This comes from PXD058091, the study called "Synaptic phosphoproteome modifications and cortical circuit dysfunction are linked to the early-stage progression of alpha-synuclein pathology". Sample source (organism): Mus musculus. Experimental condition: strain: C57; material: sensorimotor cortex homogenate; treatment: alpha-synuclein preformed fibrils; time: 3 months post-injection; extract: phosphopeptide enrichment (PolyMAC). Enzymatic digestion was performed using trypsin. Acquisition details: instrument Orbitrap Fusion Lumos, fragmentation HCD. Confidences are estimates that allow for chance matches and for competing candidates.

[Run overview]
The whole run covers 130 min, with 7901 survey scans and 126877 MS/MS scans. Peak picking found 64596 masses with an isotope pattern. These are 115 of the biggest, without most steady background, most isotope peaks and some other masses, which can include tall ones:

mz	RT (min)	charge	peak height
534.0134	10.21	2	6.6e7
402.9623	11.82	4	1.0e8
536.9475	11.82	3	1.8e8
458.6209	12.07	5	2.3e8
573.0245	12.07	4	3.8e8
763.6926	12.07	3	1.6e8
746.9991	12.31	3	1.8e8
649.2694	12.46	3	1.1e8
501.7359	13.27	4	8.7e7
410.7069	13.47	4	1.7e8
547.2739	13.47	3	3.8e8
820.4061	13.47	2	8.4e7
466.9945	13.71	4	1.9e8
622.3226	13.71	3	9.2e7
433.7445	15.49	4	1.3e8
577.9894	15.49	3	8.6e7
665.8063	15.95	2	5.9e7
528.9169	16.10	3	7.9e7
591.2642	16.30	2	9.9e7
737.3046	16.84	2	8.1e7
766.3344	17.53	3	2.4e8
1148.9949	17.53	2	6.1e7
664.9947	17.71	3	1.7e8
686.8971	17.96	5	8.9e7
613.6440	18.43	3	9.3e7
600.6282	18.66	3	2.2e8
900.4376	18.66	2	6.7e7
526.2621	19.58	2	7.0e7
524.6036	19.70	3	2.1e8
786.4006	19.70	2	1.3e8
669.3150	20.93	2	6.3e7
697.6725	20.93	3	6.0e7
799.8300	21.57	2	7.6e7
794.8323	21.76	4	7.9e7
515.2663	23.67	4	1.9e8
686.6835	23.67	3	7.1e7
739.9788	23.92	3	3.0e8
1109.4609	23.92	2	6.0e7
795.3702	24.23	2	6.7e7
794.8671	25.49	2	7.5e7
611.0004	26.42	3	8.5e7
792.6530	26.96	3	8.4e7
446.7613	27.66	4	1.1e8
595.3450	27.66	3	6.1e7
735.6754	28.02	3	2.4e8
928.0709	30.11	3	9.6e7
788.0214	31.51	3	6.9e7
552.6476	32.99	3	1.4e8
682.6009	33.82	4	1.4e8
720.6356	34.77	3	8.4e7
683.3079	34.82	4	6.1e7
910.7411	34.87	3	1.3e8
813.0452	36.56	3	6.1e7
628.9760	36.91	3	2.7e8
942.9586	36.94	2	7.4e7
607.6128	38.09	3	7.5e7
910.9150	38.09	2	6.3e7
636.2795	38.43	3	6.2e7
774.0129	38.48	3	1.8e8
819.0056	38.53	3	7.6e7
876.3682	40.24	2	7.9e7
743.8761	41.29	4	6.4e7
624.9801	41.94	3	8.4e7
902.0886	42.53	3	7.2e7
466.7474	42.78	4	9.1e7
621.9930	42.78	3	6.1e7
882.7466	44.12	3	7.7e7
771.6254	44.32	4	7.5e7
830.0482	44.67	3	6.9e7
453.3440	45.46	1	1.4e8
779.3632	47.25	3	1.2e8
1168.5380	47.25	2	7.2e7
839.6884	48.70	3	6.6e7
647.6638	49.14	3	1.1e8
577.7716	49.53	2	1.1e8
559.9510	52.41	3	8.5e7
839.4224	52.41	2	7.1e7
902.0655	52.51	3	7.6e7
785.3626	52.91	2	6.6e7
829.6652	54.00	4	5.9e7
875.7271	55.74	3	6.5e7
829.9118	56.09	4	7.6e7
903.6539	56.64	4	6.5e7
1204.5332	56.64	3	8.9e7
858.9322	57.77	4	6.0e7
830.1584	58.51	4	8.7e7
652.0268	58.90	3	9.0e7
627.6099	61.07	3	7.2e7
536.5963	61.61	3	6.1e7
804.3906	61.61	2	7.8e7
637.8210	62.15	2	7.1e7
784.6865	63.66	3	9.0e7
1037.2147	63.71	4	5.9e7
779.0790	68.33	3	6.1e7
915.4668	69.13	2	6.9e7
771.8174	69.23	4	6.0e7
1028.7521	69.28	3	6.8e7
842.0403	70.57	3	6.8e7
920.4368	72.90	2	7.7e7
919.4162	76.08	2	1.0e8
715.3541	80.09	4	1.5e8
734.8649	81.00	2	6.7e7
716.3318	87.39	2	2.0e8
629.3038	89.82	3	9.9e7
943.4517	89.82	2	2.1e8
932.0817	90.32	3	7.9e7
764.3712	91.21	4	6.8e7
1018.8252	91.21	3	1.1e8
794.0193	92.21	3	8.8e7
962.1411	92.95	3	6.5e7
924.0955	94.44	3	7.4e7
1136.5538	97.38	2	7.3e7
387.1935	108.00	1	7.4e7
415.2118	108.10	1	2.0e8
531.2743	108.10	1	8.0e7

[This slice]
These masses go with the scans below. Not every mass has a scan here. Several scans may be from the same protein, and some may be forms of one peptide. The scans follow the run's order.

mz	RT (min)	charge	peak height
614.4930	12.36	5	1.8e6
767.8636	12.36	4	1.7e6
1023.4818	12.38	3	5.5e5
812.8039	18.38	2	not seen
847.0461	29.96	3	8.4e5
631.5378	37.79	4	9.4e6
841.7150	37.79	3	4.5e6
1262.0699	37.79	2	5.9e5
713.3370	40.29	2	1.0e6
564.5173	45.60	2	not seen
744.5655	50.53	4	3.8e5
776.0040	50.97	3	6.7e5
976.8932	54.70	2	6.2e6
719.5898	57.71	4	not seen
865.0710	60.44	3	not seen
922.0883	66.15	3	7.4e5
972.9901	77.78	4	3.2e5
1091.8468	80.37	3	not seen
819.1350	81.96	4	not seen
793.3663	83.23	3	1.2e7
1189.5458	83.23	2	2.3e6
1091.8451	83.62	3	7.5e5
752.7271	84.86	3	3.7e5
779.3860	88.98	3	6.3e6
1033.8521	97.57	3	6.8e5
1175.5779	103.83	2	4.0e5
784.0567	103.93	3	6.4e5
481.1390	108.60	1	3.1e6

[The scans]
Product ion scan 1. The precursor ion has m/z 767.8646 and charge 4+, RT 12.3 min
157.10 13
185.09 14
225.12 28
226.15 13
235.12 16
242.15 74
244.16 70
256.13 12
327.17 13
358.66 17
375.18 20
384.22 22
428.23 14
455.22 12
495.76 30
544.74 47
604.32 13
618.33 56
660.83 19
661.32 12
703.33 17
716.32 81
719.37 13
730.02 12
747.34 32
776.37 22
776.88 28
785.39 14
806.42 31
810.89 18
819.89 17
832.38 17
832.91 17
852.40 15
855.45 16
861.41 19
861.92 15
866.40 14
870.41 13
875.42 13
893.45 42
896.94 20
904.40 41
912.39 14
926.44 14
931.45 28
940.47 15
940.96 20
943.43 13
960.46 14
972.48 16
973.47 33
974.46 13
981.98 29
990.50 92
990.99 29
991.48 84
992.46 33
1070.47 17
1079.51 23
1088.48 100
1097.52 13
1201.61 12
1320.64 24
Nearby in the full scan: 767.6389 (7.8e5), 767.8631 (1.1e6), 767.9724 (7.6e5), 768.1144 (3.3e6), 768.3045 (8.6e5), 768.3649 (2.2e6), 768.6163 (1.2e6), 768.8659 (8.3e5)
Peaks accounted for:
244.16,y2 +PK
716.32,y6
358.66,y6^2
904.40,y8 +ST
1088.48,y10 +PS
544.74,y10^2
242.15,b2 +LQ
1201.61,b11
832.91,b16^2
896.94,b17^2 +Q
940.47,b18^2 +S
990.99,b19^2 +T
226.15,y2-18
157.10,y3-98^2
384.22,y4-98
618.33,y6-98
806.42,y8-98
893.45,y9-98
990.50,y10-98
1070.47,y10-18
495.76,y10-98^2
225.12,b2-17
1320.64,b12-18
660.83,b12-18^2
661.32,b12-17^2
931.45,b18-18^2
981.98,b19-18^2
185.09,PS internal
235.12,HP internal
256.13,PAS internal
327.17,PASA internal
455.22,PASAQ internal
940.96,b18^2 iso1
Putative peptide: LQSGETAKEEKHPASAQSTPSSTPHAS[Phospho]PK [0.90]

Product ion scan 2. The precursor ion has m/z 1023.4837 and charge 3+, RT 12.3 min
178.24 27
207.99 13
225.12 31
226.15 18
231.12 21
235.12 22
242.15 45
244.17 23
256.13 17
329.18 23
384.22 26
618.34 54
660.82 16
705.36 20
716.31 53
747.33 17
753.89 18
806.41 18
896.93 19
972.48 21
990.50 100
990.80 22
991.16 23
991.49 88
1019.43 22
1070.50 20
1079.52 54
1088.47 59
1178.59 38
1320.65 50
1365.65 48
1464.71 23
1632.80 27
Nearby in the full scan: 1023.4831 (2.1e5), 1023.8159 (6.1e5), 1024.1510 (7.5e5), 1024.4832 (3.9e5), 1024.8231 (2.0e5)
The same neutral mass as scan 1, in a different charge state and at about the same time. The peaks in common include scan 1's b2, b17^2, y2, y6 and y10.
Peaks accounted for:
244.17,y2 +PK
716.31,y6
1088.47,y10
242.15,b2 +LQ
329.18,b3 +S
753.89,b14^2
896.93,b17^2 +SAQ
226.15,y2-18
384.22,y4-98
618.34,y6-98
806.41,y8-98
990.50,y10-98
1178.59,y12-98
1464.71,y15-98
1632.80,y17-98
225.12,b2-17
1320.65,b12-18
235.12,HP internal
256.13,PAS internal
Putative peptide: LQSGETAKEEKHPASAQSTPSSTPHAS[Phospho]PK [0.90]

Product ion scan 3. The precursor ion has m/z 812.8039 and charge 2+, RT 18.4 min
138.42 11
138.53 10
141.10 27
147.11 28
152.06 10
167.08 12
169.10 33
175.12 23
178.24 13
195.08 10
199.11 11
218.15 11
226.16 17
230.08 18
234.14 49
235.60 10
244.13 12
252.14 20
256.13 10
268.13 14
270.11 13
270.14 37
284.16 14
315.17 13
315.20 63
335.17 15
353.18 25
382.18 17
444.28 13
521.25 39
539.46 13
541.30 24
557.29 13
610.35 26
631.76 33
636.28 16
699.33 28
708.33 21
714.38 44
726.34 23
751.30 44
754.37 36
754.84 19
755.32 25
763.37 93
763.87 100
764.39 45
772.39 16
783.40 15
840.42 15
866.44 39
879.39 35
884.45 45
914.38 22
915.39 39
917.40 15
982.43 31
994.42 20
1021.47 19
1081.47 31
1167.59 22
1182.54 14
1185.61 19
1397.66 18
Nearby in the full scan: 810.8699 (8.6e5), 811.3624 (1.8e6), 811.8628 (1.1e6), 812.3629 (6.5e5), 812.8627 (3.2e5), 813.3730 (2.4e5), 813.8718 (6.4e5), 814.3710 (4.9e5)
Peaks accounted for:
175.12,y1 +R
521.25,y4 +SQM
636.28,y5 +D
751.30,y6 +D
879.39,y7 +K
994.42,y8 +D
230.08,b2 +DN
Putative peptide: DNS[Phospho]SFDKDDSQMR [0.50]; DNSS[Phospho]FDKDDSQMR [0.40]
Too few site-determining ions to place the modification firmly.

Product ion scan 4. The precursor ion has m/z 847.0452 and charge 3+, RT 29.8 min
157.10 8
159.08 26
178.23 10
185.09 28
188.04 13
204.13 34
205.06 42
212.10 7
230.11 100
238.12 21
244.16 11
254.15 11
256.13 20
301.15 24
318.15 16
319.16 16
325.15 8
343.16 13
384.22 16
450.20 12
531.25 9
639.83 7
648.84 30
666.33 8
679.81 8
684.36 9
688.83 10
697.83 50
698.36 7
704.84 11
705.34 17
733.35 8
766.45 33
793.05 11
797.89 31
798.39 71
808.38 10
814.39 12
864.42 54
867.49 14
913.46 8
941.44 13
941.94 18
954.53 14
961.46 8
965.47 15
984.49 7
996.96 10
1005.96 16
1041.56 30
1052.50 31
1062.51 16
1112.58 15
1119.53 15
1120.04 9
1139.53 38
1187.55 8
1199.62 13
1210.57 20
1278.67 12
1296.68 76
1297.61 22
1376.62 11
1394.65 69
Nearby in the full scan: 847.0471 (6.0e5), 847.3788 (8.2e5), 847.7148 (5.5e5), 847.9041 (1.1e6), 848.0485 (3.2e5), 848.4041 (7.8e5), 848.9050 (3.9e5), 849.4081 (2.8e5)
Peaks accounted for:
204.13,y2 +GK
319.16,y3 +D
450.20,y4 +M
205.06,b2 +GM[Oxidation]
318.15,b3 +I
301.15,y3-18
1119.53,y10-98
808.38,y15-98^2
941.44,y17-98^2
1005.96,y18-98^2
1062.51,y19-98^2
254.15,b3-64
814.39,precursor-98^3
941.94,y17-98^2 iso1
Putative peptide: GM[Oxidation]IIEHEGDRPASKT[Phospho]EIEMDGK [0.75]; GM[Oxidation]IIEHEGDRPAS[Phospho]KTEIEMDGK [0.15]
Too few site-determining ions to place the modification firmly.

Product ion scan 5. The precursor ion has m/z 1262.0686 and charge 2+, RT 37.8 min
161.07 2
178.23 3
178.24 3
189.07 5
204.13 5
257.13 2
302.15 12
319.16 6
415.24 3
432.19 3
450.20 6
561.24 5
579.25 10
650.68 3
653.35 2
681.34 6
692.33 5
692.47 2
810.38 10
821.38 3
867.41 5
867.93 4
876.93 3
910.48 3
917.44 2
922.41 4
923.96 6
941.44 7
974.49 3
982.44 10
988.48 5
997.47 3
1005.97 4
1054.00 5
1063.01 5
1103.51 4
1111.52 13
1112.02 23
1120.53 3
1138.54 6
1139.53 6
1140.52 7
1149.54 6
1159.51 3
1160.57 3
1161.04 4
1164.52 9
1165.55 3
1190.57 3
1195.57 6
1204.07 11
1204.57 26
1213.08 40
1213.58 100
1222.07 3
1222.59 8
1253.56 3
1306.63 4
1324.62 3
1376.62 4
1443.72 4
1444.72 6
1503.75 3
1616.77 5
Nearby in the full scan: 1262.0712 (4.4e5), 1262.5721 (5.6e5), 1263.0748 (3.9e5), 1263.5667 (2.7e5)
Peaks accounted for:
204.13,y2 +GK
319.16,y3 +D
450.20,y4 +M
579.25,y5 +E
692.33,y6 +I
821.38,y7 +E
922.41,y8 +T
189.07,b2 +GM
302.15,b3 +I
415.24,b4 +I
681.34,b6 +EH
810.38,b7 +E
867.41,b8 +G
982.44,b9 +D
1138.54,b10 +R
1306.63,b12 +PA
432.19,y4-18
561.24,y5-18
1190.57,y11-98
1443.72,y13-98
941.44,y17-98^2
1005.97,y18-98^2
1159.51,y20-17^2
1120.53,b10-18
1503.75,b14-98
923.96,b17-98^2
988.48,b18-98^2
1054.00,b19-98^2
1111.52,b20-98^2
161.07,a2
653.35,a6
1213.08,precursor-98^2
1253.56,precursor-17^2
1112.02,b20-98^2 iso1
1213.58,precursor-98^2 iso1
1444.72,y13-98 iso1
Putative peptide: GMIIEHEGDRPAS[Phospho]KTEIEMDGK [0.95]; GMIIEHEGDRPASKT[Phospho]EIEMDGK [0.05]
Too few site-determining ions to place the modification firmly.

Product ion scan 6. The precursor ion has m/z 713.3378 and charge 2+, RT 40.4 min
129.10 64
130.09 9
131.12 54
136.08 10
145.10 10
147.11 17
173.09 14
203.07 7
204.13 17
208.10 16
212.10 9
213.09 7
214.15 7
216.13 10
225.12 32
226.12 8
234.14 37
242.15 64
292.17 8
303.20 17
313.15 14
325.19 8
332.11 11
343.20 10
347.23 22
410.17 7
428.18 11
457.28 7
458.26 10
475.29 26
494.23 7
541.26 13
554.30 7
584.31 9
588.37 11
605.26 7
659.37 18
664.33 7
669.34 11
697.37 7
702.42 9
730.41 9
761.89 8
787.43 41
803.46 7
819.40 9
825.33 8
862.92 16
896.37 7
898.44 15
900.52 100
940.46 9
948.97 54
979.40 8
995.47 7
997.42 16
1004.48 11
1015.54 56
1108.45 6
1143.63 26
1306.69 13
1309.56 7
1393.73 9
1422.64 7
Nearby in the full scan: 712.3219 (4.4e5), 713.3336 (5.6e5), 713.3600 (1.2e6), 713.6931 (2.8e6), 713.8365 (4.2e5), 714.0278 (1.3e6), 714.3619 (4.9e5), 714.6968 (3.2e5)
Peaks accounted for:
147.11,y1 +K
204.13,y2 +G
303.20,y3 +V
659.37,y7
730.41,y8 +A
787.43,y9 +G
900.52,y10 +L
1015.54,y11 +D
129.10,y1-18
130.09,y1-17
212.10,b3-98
313.15,b4-98
428.18,b5-98
541.26,b6-98
Putative peptide: AAS[Phospho]TDLGAGEAVVGK [0.95]
Apparently also in the isolation window: LQTASDESYKDPTNIQLSK (3+, m/z 713.36): y2 234.14, b2 242.15, b3 343.20, y3 347.23, y4 475.29, y5 588.37, y6 702.42, y7 803.46, y10 1143.63, y11 1306.69, y12 1393.73

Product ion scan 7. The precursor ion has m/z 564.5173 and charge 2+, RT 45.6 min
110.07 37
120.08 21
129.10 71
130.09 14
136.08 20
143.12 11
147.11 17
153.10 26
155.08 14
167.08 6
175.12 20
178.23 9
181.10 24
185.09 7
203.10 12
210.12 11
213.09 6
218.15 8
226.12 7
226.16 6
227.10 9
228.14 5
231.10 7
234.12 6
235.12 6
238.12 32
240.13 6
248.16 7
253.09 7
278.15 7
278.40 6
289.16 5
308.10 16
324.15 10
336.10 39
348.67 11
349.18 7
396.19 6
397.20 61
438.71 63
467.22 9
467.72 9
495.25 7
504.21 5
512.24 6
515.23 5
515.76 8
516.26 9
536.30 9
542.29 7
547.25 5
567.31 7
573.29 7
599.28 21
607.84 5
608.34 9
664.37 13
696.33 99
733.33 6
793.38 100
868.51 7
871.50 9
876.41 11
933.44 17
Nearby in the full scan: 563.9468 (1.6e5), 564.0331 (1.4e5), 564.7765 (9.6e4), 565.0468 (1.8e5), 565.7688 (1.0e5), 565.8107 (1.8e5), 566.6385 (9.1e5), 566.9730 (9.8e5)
Peaks accounted for: none made
Putative peptide: no peptide assigned

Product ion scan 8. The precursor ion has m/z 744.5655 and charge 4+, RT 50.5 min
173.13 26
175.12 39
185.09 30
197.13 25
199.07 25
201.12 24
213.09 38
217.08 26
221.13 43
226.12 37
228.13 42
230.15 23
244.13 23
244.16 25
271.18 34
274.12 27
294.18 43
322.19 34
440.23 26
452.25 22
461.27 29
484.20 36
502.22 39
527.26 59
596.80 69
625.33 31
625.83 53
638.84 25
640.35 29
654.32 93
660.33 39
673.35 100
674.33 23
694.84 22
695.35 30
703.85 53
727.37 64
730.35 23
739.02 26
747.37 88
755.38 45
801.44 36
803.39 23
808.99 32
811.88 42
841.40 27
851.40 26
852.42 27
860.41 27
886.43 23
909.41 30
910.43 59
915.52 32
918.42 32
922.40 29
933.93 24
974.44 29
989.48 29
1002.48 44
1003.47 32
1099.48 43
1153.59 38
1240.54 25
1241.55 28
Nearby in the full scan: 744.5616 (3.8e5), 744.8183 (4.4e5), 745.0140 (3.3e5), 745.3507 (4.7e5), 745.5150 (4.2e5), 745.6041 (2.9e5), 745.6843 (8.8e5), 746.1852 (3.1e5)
Peaks accounted for:
294.18,y2 +FK
452.25,y4 +SA
596.80,y12^2
654.32,y13^2 +D
703.85,y14^2 +V
747.37,y15^2 +S
811.88,y16^2 +E
933.93,y18^2 +DE
274.12,b2 +IC[Carbamidomethyl]
694.84,y14-18^2
803.39,y16-17^2
1099.48,y21-98^2
695.35,y14-18^2 iso1
Putative peptide: IC[Carbamidomethyl]DYKS[Phospho]FDDEESVDGNRPSSAASAFK [0.55]; IC[Carbamidomethyl]DY[Phospho]KSFDDEESVDGNRPSSAASAFK [0.35]
Too few site-determining ions to place the modification firmly.

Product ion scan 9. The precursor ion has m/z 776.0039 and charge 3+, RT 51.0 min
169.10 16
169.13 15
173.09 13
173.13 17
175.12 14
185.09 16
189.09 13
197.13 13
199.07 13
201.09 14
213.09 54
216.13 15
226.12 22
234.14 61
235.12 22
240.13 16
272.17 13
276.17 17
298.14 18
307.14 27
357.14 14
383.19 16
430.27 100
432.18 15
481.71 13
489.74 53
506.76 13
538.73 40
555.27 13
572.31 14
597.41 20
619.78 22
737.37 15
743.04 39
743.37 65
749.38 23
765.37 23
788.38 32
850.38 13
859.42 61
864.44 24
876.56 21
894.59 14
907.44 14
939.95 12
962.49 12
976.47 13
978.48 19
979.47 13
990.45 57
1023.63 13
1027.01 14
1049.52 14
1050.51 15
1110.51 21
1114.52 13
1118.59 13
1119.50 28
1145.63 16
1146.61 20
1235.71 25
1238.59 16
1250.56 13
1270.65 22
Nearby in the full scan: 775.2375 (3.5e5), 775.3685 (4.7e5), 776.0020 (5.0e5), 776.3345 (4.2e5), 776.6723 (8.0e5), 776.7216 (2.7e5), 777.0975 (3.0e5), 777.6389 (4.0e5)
Peaks accounted for:
234.14,y2 +SK
430.27,y4 +PV
788.38,y7 +END
859.42,y8 +A
990.45,y9 +M
1119.50,y10 +E
432.18,b7^2
481.71,b8^2 +V
538.73,b9^2 +N
216.13,y2-18
765.37,b7-98
383.19,b7-98^2
864.44,b8-98
978.48,b9-98
489.74,b9-98^2
555.27,b10-98^2
1238.59,b11-98
619.78,b11-98^2
169.13,PV-28 internal
173.09,AE-28 internal
185.09,DP-28 internal
197.13,PV internal
201.09,AE internal
213.09,DP internal
Putative peptide: KAVS[Phospho]MHEVNMEMAENDPVSK [0.90]

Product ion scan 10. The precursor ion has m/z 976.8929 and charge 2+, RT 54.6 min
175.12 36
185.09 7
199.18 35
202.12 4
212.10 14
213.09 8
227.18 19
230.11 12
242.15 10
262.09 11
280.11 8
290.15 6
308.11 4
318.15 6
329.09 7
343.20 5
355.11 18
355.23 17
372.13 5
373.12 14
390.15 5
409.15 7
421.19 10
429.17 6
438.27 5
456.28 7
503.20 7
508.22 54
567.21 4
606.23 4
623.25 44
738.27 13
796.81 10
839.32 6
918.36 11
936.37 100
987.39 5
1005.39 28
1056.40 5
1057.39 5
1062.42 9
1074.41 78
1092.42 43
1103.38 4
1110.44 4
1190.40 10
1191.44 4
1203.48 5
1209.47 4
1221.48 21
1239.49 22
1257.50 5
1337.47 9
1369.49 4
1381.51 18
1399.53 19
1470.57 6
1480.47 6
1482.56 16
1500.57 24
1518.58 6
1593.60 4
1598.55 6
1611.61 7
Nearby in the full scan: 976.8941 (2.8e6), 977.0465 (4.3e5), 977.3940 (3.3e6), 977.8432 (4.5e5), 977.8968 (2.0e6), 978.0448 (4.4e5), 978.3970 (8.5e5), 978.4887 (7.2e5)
Peaks accounted for:
175.12,y1 +R
290.15,y2 +D
421.19,y3 +M
508.22,y4 +S
623.25,y5 +D
738.27,y6 +D
839.32,y7 +T
936.37,y8 +P
1103.38,y9 +S[Phospho]
1190.40,y10 +S
1337.47,y11 +F
1598.55,y13 +TC[Carbamidomethyl]
227.18,b2 +LL
355.23,b3 +Q
456.28,b4 +T
918.36,y8-18
1005.39,y9-98
503.20,y9-98^2
1092.42,y10-98
1239.49,y11-98
1399.53,y12-98
1480.47,y12-17
1500.57,y13-98
438.27,b4-18
199.18,a2
202.12,QT-28 internal
212.10,QT-18 internal
230.11,QT internal
242.15,LQ internal
262.09,TC[Carbamidomethyl] internal
280.11,C[Carbamidomethyl]F-28 internal
308.11,C[Carbamidomethyl]F internal
343.20,LQT internal
372.13,QTC[Carbamidomethyl]-18 internal
390.15,QTC[Carbamidomethyl] internal
409.15,TC[Carbamidomethyl]F internal
Putative peptide: LLQTC[Carbamidomethyl]FSS[Phospho]PTDDSMDR [0.99]

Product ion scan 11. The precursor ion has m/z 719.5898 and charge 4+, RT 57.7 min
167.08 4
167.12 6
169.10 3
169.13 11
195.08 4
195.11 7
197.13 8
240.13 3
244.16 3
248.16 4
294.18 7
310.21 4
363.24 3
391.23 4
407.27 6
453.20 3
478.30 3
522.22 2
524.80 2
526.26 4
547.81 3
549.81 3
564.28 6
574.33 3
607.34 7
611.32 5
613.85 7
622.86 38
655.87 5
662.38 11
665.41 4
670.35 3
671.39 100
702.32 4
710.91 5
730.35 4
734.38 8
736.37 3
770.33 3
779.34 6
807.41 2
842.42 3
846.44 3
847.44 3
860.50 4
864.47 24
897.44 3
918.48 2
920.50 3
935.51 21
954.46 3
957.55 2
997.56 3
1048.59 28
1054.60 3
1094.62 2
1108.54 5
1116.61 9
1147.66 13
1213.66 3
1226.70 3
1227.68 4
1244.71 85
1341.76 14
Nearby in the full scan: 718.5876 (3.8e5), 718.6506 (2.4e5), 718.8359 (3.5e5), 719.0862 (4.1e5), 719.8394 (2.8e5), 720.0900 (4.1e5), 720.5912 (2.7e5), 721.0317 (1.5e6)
Peaks accounted for:
564.28,y5
734.38,y7 +GI
897.44,y8 +Y
954.46,y9 +G
526.26,y10^2 +P
1108.54,y11 +G
611.32,y12^2 +L
779.34,b13^2
730.35,b13-98^2
770.33,b13-18^2
Putative peptide: ESSRDTS[Phospho]PVRSFQPLGPGYGISQSSR [0.40]; ES[Phospho]SRDTSPVRSFQPLGPGYGISQSSR [0.10]; ESS[Phospho]RDTSPVRSFQPLGPGYGISQSSR [0.10]; ESSRDT[Phospho]SPVRSFQPLGPGYGISQSSR [0.10]
Too few site-determining ions to place the modification firmly.

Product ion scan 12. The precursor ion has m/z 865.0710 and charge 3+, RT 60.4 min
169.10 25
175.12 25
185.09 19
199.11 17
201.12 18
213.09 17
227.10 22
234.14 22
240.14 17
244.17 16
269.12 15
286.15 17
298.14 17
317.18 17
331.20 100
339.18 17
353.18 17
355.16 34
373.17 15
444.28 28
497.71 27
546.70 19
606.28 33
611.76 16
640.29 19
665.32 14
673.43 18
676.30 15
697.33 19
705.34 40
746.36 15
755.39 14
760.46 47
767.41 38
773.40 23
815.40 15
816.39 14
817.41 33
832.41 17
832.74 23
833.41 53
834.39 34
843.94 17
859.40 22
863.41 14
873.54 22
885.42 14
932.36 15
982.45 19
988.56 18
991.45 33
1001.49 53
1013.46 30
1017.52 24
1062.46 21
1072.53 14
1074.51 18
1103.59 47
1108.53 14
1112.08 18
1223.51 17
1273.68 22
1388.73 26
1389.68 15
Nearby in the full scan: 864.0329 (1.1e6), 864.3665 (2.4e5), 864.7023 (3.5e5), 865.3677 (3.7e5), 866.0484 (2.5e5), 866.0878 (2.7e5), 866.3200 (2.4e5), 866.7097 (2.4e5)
Peaks accounted for:
234.14,y2 +SK
331.20,y3 +P
444.28,y4 +L
673.43,y6 +TK
760.46,y7 +S
873.54,y8 +I
988.56,y9 +D
1103.59,y10 +D
1388.73,y13 +DGL
286.15,b2 +ER
932.36,b7
546.70,b8^2 +C[Carbamidomethyl]
269.12,b2-17
606.28,b5-98
705.34,b6-98
353.18,b6-98^2
834.39,b7-98
497.71,b8-98^2
611.76,b10-98^2
832.41,precursor-98^3
859.40,precursor-17^3
185.09,PS internal
201.12,IS internal
Putative peptide: ERHNS[Phospho]VEC[Carbamidomethyl]LDGLDDISTKLPSK [0.99]

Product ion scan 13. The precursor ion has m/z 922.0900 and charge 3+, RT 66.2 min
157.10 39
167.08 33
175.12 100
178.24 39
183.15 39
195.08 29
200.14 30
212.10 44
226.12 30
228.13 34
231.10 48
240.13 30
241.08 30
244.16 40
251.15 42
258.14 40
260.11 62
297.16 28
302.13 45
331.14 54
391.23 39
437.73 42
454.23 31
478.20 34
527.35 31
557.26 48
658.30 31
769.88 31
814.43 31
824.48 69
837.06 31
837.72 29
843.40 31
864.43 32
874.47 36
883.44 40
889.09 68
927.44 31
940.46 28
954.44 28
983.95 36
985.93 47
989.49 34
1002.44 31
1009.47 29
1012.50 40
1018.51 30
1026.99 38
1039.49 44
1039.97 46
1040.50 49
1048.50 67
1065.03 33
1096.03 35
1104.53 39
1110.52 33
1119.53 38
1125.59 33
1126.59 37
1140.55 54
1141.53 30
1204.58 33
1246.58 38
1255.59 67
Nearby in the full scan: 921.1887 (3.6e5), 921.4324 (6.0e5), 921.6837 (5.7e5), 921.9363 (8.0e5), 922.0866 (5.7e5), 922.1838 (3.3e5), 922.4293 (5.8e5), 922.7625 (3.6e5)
Peaks accounted for:
175.12,y1 +R
527.35,y4 +PVR
437.73,y7^2 +MSE
989.49,y8 +D
1246.58,y10 +QE
157.10,b2 +GV
258.14,b3 +T
658.30,y11-98^2
983.95,y16-98^2
1104.53,y18-98^2
1204.58,y20-98^2
240.13,b3-18
889.09,precursor-98^3
302.13,TEA internal
Putative peptide: GVTEAIQNFSFRS[Phospho]QEDMSEPVRR picked at isotope +1 [0.75]; GVTEAIQNFS[Phospho]FRSQEDMSEPVRR picked at isotope +1 [0.10]
Too few site-determining ions to place the modification firmly.

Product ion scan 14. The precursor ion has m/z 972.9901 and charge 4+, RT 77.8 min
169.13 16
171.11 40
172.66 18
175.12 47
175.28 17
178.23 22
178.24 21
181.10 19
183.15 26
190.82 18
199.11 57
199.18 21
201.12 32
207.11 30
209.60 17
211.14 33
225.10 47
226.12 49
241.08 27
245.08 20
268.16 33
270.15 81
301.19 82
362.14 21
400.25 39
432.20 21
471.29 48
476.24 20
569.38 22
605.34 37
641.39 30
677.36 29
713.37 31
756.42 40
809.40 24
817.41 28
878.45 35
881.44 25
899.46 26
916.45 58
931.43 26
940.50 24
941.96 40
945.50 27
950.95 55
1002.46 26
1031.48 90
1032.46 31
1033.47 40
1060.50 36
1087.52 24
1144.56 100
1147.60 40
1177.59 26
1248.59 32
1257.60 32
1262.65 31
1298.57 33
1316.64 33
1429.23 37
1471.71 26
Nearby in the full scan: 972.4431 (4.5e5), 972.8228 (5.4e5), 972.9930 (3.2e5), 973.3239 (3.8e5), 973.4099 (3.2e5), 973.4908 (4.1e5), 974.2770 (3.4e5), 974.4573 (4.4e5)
Peaks accounted for: none made
Putative peptide: unassigned

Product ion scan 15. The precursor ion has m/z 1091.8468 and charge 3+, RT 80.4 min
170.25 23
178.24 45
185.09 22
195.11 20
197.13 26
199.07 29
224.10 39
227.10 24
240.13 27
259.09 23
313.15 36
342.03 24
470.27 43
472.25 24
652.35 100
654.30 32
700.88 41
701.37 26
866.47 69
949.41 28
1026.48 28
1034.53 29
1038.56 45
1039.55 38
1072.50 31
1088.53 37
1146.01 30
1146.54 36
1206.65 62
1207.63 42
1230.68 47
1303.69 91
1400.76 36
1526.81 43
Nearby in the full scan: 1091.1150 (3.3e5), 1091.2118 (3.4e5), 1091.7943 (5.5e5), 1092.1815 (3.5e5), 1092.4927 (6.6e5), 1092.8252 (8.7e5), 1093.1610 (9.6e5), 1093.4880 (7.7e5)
Peaks accounted for:
470.27,y4
866.47,y8
1038.56,y10 +AT
1206.65,y12 +PA
1303.69,y13 +P
652.35,y13^2
1400.76,y14 +P
700.88,y14^2
185.09,b2 +SP
313.15,b4 +GA
949.41,b10
1526.81,y16-98
224.10,b3-18
195.11,PP internal
240.13,PAA internal
Putative peptide: SPGAFDMSGVGGSLAESVGS[Phospho]PPPAATPTPTPPTR [0.80]; SPGAFDMSGVGGSLAES[Phospho]VGSPPPAATPTPTPPTR [0.05]
Too few site-determining ions to place the modification firmly.

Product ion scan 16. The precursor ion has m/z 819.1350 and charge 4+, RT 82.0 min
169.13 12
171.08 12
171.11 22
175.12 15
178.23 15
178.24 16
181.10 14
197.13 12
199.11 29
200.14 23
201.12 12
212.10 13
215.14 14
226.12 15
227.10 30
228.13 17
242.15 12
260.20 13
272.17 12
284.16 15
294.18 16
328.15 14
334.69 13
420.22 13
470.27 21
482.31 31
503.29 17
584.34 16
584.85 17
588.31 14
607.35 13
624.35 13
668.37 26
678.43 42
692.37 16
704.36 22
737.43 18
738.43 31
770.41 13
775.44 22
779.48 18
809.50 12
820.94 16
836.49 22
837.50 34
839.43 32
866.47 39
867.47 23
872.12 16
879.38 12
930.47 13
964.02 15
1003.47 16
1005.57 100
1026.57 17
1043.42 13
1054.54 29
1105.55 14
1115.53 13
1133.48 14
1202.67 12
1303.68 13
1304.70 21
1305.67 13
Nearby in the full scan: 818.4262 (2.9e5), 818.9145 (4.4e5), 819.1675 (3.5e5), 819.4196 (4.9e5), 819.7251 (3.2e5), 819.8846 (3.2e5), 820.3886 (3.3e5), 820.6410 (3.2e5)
Peaks accounted for:
175.12,y1 +R
470.27,y4 +PPT
668.37,y6 +PT
334.69,y6^2
866.47,y8 +PT
692.37,y14-17^2
Putative peptide: S[Phospho]PGAFDMSGVGGSLAESVGSPPPAATPTPTPPTR [0.40]; SPGAFDMS[Phospho]GVGGSLAESVGSPPPAATPTPTPPTR [0.05]; SPGAFDMSGVGGSLAESVGS[Phospho]PPPAATPTPTPPTR [0.05]
Too few site-determining ions to place the modification firmly.

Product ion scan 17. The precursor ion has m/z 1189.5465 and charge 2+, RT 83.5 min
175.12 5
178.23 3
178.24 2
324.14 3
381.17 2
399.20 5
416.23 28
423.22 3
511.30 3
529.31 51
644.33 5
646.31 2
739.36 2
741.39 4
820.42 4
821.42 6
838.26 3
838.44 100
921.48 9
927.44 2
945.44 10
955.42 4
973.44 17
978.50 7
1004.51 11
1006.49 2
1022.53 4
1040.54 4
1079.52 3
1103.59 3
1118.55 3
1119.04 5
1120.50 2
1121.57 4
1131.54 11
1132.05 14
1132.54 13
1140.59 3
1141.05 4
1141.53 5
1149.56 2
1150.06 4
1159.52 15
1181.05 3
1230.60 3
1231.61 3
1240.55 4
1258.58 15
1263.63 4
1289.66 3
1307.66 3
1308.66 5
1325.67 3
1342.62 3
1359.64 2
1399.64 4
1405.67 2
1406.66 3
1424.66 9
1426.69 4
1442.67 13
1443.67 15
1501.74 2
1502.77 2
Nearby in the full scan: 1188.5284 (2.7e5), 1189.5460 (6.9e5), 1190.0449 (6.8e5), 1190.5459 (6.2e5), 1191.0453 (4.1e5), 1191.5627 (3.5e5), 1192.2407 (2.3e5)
Peaks accounted for:
175.12,y1 +R
416.23,y4 +PGS
529.31,y5 +I
644.33,y6 +D
741.39,y7 +P
838.44,y8 +P
1120.50,y10 +TT[Phospho]
1405.67,y12 +WV
973.44,b10
1159.52,b11 +W
1258.58,b12 +V
1359.64,b13 +T
399.20,y4-17
511.30,y5-18
820.42,y8-18
821.42,y8-17
921.48,y9-98
1022.53,y10-98
1307.66,y12-98
1501.74,y14-98
955.42,b10-18
1240.55,b12-18
1442.67,b14-98
945.44,a10
1230.60,a12
1181.05,precursor-17^2
324.14,HW internal
423.22,PPDI internal
1231.61,a12 iso1
1443.67,b14-98 iso1
Putative peptide: SFGSGTELGHWVTT[Phospho]PPDIPGSR [0.99]

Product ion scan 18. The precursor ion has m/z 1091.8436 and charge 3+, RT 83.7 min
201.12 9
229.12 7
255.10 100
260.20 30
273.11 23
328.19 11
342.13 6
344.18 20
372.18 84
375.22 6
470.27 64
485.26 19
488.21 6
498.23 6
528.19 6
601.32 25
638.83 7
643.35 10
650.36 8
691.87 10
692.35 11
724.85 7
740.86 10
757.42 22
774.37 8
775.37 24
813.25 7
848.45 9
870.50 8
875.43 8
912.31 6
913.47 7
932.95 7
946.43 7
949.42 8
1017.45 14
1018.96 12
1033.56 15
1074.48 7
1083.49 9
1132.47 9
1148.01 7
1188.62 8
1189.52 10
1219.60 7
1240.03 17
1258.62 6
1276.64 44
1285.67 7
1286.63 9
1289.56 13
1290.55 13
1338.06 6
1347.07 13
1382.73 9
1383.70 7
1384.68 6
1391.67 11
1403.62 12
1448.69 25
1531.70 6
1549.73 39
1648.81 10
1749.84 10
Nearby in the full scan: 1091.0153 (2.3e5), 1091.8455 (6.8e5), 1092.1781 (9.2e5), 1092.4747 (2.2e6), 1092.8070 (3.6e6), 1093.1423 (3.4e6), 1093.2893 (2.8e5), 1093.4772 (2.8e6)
Peaks accounted for:
470.27,y4
946.43,y8
1286.63,y12
1383.70,y13 +P
692.35,y13^2
740.86,y14^2 +P
949.42,b10
650.36,y6-18
848.45,y8-98
1188.62,y12-98
1285.67,y13-98
643.35,y13-98^2
1382.73,y14-98
691.87,y14-98^2
1549.73,y15-18
775.37,y15-18^2
1132.47,b13-18
488.21,PGAFD internal
Putative peptide: SPGAFDMSGVGGSLAESVGSPPPAATPT[Phospho]PTPPTR [0.20]; SPGAFDMSGVGGSLAESVGSPPPAATPTPT[Phospho]PPTR [0.20]; SPGAFDMSGVGGSLAESVGSPPPAAT[Phospho]PTPTPPTR [0.15]
Too few site-determining ions to place the modification firmly.

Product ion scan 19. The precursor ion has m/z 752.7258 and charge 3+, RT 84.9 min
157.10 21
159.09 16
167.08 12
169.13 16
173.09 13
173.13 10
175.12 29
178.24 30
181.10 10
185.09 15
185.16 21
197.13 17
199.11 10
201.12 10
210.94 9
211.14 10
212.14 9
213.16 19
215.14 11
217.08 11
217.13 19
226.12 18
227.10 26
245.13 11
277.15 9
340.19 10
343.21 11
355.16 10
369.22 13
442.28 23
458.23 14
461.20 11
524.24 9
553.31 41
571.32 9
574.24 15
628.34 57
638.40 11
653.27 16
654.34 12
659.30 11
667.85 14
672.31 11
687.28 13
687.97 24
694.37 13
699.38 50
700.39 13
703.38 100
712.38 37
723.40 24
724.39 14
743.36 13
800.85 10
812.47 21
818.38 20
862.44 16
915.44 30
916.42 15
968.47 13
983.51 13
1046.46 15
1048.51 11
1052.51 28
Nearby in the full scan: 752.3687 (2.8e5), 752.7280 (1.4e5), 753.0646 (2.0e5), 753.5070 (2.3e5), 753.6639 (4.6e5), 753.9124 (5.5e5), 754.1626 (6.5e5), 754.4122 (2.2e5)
Peaks accounted for:
175.12,y1 +R
343.21,y3 +PA
442.28,y4 +V
699.38,y7 +AGE
812.47,y8 +L
173.09,b2 +TA
571.32,b6
628.34,b7 +G
277.15,y5-18^2
553.31,b6-18
Putative peptide: TALPTSGSSTGELELLAGEVPAR [0.90]

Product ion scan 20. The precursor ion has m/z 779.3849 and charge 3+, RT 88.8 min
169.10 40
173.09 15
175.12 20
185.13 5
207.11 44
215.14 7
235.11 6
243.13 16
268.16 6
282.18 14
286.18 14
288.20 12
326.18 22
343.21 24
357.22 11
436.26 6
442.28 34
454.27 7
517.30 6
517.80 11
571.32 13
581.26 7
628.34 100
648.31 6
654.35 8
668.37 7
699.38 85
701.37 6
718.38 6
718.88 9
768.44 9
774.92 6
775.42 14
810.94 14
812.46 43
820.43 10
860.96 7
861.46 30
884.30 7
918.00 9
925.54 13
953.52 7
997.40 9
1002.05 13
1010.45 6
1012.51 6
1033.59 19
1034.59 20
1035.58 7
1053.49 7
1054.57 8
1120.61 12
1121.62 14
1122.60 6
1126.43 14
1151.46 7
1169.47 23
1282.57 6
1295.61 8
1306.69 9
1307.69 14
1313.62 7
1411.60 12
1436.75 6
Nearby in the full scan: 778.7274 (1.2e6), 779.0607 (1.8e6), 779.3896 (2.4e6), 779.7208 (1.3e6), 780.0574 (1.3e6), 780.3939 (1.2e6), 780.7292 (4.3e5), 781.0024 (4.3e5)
Peaks accounted for:
175.12,y1 +R
343.21,y3 +PA
442.28,y4 +V
699.38,y7 +AGE
812.46,y8 +L
925.54,y9 +L
173.09,b2 +TA
286.18,b3 +L
1169.47,b12
1282.57,b13 +L
1411.60,b14 +E
326.18,y3-17
454.27,y9-18^2
668.37,y13-18^2
268.16,b3-18
1151.46,b12-18
1313.62,b14-98
169.10,PA internal
185.13,AL internal
215.14,EL-28 internal
243.13,EL internal
282.18,ALP internal
Putative peptide: TALPTSGSS[Phospho]TGELELLAGEVPAR [0.25]; TALPTSGS[Phospho]STGELELLAGEVPAR [0.25]; TALPTS[Phospho]GSSTGELELLAGEVPAR [0.25]; TALPTSGSST[Phospho]GELELLAGEVPAR [0.15]
Too few site-determining ions to place the modification firmly.

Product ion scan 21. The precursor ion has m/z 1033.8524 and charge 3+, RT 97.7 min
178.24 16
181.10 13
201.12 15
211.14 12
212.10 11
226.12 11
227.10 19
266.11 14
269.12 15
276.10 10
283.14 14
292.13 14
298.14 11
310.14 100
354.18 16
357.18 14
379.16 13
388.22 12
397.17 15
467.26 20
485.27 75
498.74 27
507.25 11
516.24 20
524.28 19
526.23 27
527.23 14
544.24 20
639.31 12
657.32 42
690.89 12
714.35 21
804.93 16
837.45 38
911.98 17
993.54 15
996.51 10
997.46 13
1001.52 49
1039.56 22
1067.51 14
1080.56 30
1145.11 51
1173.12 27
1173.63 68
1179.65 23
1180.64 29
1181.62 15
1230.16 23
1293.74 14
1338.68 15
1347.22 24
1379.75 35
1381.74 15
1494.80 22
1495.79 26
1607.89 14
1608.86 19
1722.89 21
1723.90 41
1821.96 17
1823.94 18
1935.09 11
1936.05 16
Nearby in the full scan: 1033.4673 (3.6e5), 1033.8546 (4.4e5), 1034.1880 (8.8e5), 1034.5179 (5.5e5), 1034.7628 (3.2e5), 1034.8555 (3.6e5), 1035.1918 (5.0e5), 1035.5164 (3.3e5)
Peaks accounted for:
388.22,y4
485.27,y5 +P
837.45,y9
993.54,y10 +R
1080.56,y11 +S
1179.65,y12 +V
1379.75,y14 +SL
1494.80,y15 +D
1607.89,y16 +L
1722.89,y17 +D
1821.96,y18 +V
1935.09,y19 +L
1173.12,y24^2
467.26,y5-18
181.10,b2-98
310.14,b3-98
397.17,b4-98
544.24,b5-98
657.32,b6-98
714.35,b7-98
1067.51,b11-98
201.12,SL internal
212.10,PN internal
227.10,PE internal
269.12,GPN internal
283.14,PNA internal
354.18,PNAA internal
1173.63,y24^2 iso1
1723.90,y17 iso1
Putative peptide: T[Phospho]PESFLGPNAALVDLDSLVSRPGPTPPGSK [0.95]

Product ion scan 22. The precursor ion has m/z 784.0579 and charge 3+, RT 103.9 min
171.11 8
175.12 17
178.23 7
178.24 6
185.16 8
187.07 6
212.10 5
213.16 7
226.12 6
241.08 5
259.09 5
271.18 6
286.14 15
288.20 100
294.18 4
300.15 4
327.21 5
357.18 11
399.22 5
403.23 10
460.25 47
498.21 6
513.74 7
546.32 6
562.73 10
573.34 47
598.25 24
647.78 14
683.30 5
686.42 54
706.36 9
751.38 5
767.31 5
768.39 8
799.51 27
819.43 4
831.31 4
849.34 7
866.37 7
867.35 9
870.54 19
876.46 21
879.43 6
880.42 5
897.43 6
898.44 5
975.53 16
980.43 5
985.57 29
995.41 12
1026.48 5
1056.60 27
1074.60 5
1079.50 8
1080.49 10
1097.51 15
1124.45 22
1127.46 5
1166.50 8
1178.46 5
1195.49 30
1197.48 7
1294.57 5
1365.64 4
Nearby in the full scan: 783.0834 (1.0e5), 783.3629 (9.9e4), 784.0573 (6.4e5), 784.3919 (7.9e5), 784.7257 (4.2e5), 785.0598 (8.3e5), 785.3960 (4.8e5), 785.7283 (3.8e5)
Peaks accounted for:
175.12,y1 +R
288.20,y2 +I
403.23,y3 +D
460.25,y4 +G
573.34,y5 +L
686.42,y6 +L
799.51,y7 +L
870.54,y8 +A
985.57,y9 +D
1056.60,y10 +A
213.16,b2 +VL
767.31,b7
866.37,b8 +V
995.41,b9 +E
1124.45,b10 +E
1195.49,b11 +A
1294.57,b12 +V
271.18,y2-17
768.39,b8-98
849.34,b8-17
897.43,b9-98
1026.48,b10-98
1097.51,b11-98
1178.46,b11-17
185.16,a2
171.11,AV internal
187.07,AD internal
241.08,EE-18 internal
259.09,EE internal
286.14,VAD internal
300.15,EAV internal
357.18,AVAD internal
399.22,LLGD internal
Putative peptide: VLNTGS[Phospho]DVEEAVADALLLGDIR [0.55]; VLNT[Phospho]GSDVEEAVADALLLGDIR [0.40]
Too few site-determining ions to place the modification firmly.

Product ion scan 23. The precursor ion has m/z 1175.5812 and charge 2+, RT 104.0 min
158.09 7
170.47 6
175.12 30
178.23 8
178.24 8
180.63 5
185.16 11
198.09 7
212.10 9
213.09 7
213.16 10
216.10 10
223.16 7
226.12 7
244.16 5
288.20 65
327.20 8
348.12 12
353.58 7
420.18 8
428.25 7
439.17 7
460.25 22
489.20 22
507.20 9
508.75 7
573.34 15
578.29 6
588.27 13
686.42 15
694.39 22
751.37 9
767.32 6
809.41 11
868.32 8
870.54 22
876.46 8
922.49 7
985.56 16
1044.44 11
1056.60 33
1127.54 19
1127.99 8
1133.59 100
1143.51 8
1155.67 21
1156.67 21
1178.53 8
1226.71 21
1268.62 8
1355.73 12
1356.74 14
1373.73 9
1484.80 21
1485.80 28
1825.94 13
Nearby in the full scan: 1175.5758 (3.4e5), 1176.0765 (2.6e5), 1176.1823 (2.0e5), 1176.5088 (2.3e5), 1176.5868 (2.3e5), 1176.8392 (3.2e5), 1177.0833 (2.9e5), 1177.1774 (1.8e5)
Peaks accounted for:
175.12,y1 +R
288.20,y2 +I
460.25,y4 +GD
573.34,y5 +L
686.42,y6 +L
870.54,y8 +AL
985.56,y9 +D
1056.60,y10 +A
1155.67,y11 +V
1226.71,y12 +A
1355.73,y13 +E
1484.80,y14 +E
213.16,b2 +VL
327.20,b3 +N
428.25,b4 +T
158.09,y1-17
185.16,a2
198.09,NT-18 internal
216.10,NT internal
1156.67,y11 iso1
1356.74,y13 iso1
1485.80,y14 iso1
Putative peptide: VLNTGS[Phospho]DVEEAVADALLLGDIR [0.90]; VLNT[Phospho]GSDVEEAVADALLLGDIR [0.10]
Too few site-determining ions to place the modification firmly.

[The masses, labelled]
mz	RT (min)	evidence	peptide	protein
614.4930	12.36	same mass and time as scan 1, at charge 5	LQSGETAKEEKHPASAQSTPSSTPHAS[Phospho]PK	P33monox
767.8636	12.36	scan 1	LQSGETAKEEKHPASAQSTPSSTPHAS[Phospho]PK	P33monox
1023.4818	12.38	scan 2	LQSGETAKEEKHPASAQSTPSSTPHAS[Phospho]PK	P33monox
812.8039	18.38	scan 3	DNS[Phospho]SFDKDDSQMR (site uncertain)	R3hdm1
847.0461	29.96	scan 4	GM[Oxidation]IIEHEGDRPASKT[Phospho]EIEMDGK (site uncertain)	Sodium/calcium exchanger 1 (Q9ET74)
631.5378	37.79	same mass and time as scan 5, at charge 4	GMIIEHEGDRPAS[Phospho]KTEIEMDGK (site uncertain)	Sodium/calcium exchanger 1 (Q9ET74)
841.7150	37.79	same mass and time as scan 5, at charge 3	GMIIEHEGDRPAS[Phospho]KTEIEMDGK (site uncertain)	Sodium/calcium exchanger 1 (Q9ET74)
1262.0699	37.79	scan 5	GMIIEHEGDRPAS[Phospho]KTEIEMDGK (site uncertain)	Sodium/calcium exchanger 1 (Q9ET74)
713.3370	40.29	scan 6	AAS[Phospho]TDLGAGEAVVGK	R3hdm1
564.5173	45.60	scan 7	unassigned	-
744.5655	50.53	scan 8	IC[Carbamidomethyl]DYKS[Phospho]FDDEESVDGNRPSSAASAFK (site uncertain)	Clasp2
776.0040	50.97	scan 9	KAVS[Phospho]MHEVNMEMAENDPVSK	Sodium/calcium exchanger 1 (Q9ET74)
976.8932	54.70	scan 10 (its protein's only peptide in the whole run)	LLQTC[Carbamidomethyl]FSS[Phospho]PTDDSMDR	Hspbp1 (rests on one peptide)
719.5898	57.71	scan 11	ESSRDTS[Phospho]PVRSFQPLGPGYGISQSSR (only a guess)	Clasp2, if the peptide is right
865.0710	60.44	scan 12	ERHNS[Phospho]VEC[Carbamidomethyl]LDGLDDISTKLPSK	Kcnj3
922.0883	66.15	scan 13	GVTEAIQNFSFRS[Phospho]QEDMSEPVRR picked at isotope +1 (site uncertain)	Clasp2
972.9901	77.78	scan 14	unassigned	-
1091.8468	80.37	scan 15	SPGAFDMSGVGGSLAESVGS[Phospho]PPPAATPTPTPPTR (site uncertain)	Epn1
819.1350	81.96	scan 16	S[Phospho]PGAFDMSGVGGSLAESVGSPPPAATPTPTPPTR (only a guess)	Epn1, if the peptide is right
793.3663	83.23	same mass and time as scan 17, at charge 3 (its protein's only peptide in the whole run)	SFGSGTELGHWVTT[Phospho]PPDIPGSR	Slc25a46 (rests on one peptide)
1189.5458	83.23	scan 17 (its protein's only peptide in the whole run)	SFGSGTELGHWVTT[Phospho]PPDIPGSR	Slc25a46 (rests on one peptide)
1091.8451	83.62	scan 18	SPGAFDMSGVGGSLAESVGSPPPAATPT[Phospho]PTPPTR (only a guess)	Epn1, if the peptide is right
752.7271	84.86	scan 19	TALPTSGSSTGELELLAGEVPAR	Epn1
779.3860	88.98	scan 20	TALPTSGSS[Phospho]TGELELLAGEVPAR (site uncertain)	Epn1
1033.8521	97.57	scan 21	T[Phospho]PESFLGPNAALVDLDSLVSRPGPTPPGSK	Epn1
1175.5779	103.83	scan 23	VLNTGS[Phospho]DVEEAVADALLLGDIR (site uncertain)	Clasp2
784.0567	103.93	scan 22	VLNTGS[Phospho]DVEEAVADALLLGDIR (site uncertain)	Clasp2
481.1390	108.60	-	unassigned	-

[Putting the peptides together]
- Scans 3 and 6: 2 peptides of R3H domain containing 1 (R3hdm1, E9Q9Q2). These scans cover residues 259-271 and 1005-1019 of its 1135 residues.
- Scans 4, 5 and 9: 2 peptides of Sodium/calcium exchanger 1 (Q9ET74). These scans cover residues 270-291 and 386-405 of its 600 residues.
- Scans 8, 13, 22 and 23: 3 peptides of CLIP-associating protein 2 (Clasp2, Q8BRT1). These scans cover residues 9-34, 576-597 and 935-957 of its 1286 residues. Scan 11 may belong here too.
- Scans 15, 19, 20 and 21: 3 peptides of Epsin-1 (Epn1, Q80VP1). These scans cover residues 411-467 and 469-498 of its 575 residues. Scans 16 and 18 may belong here too.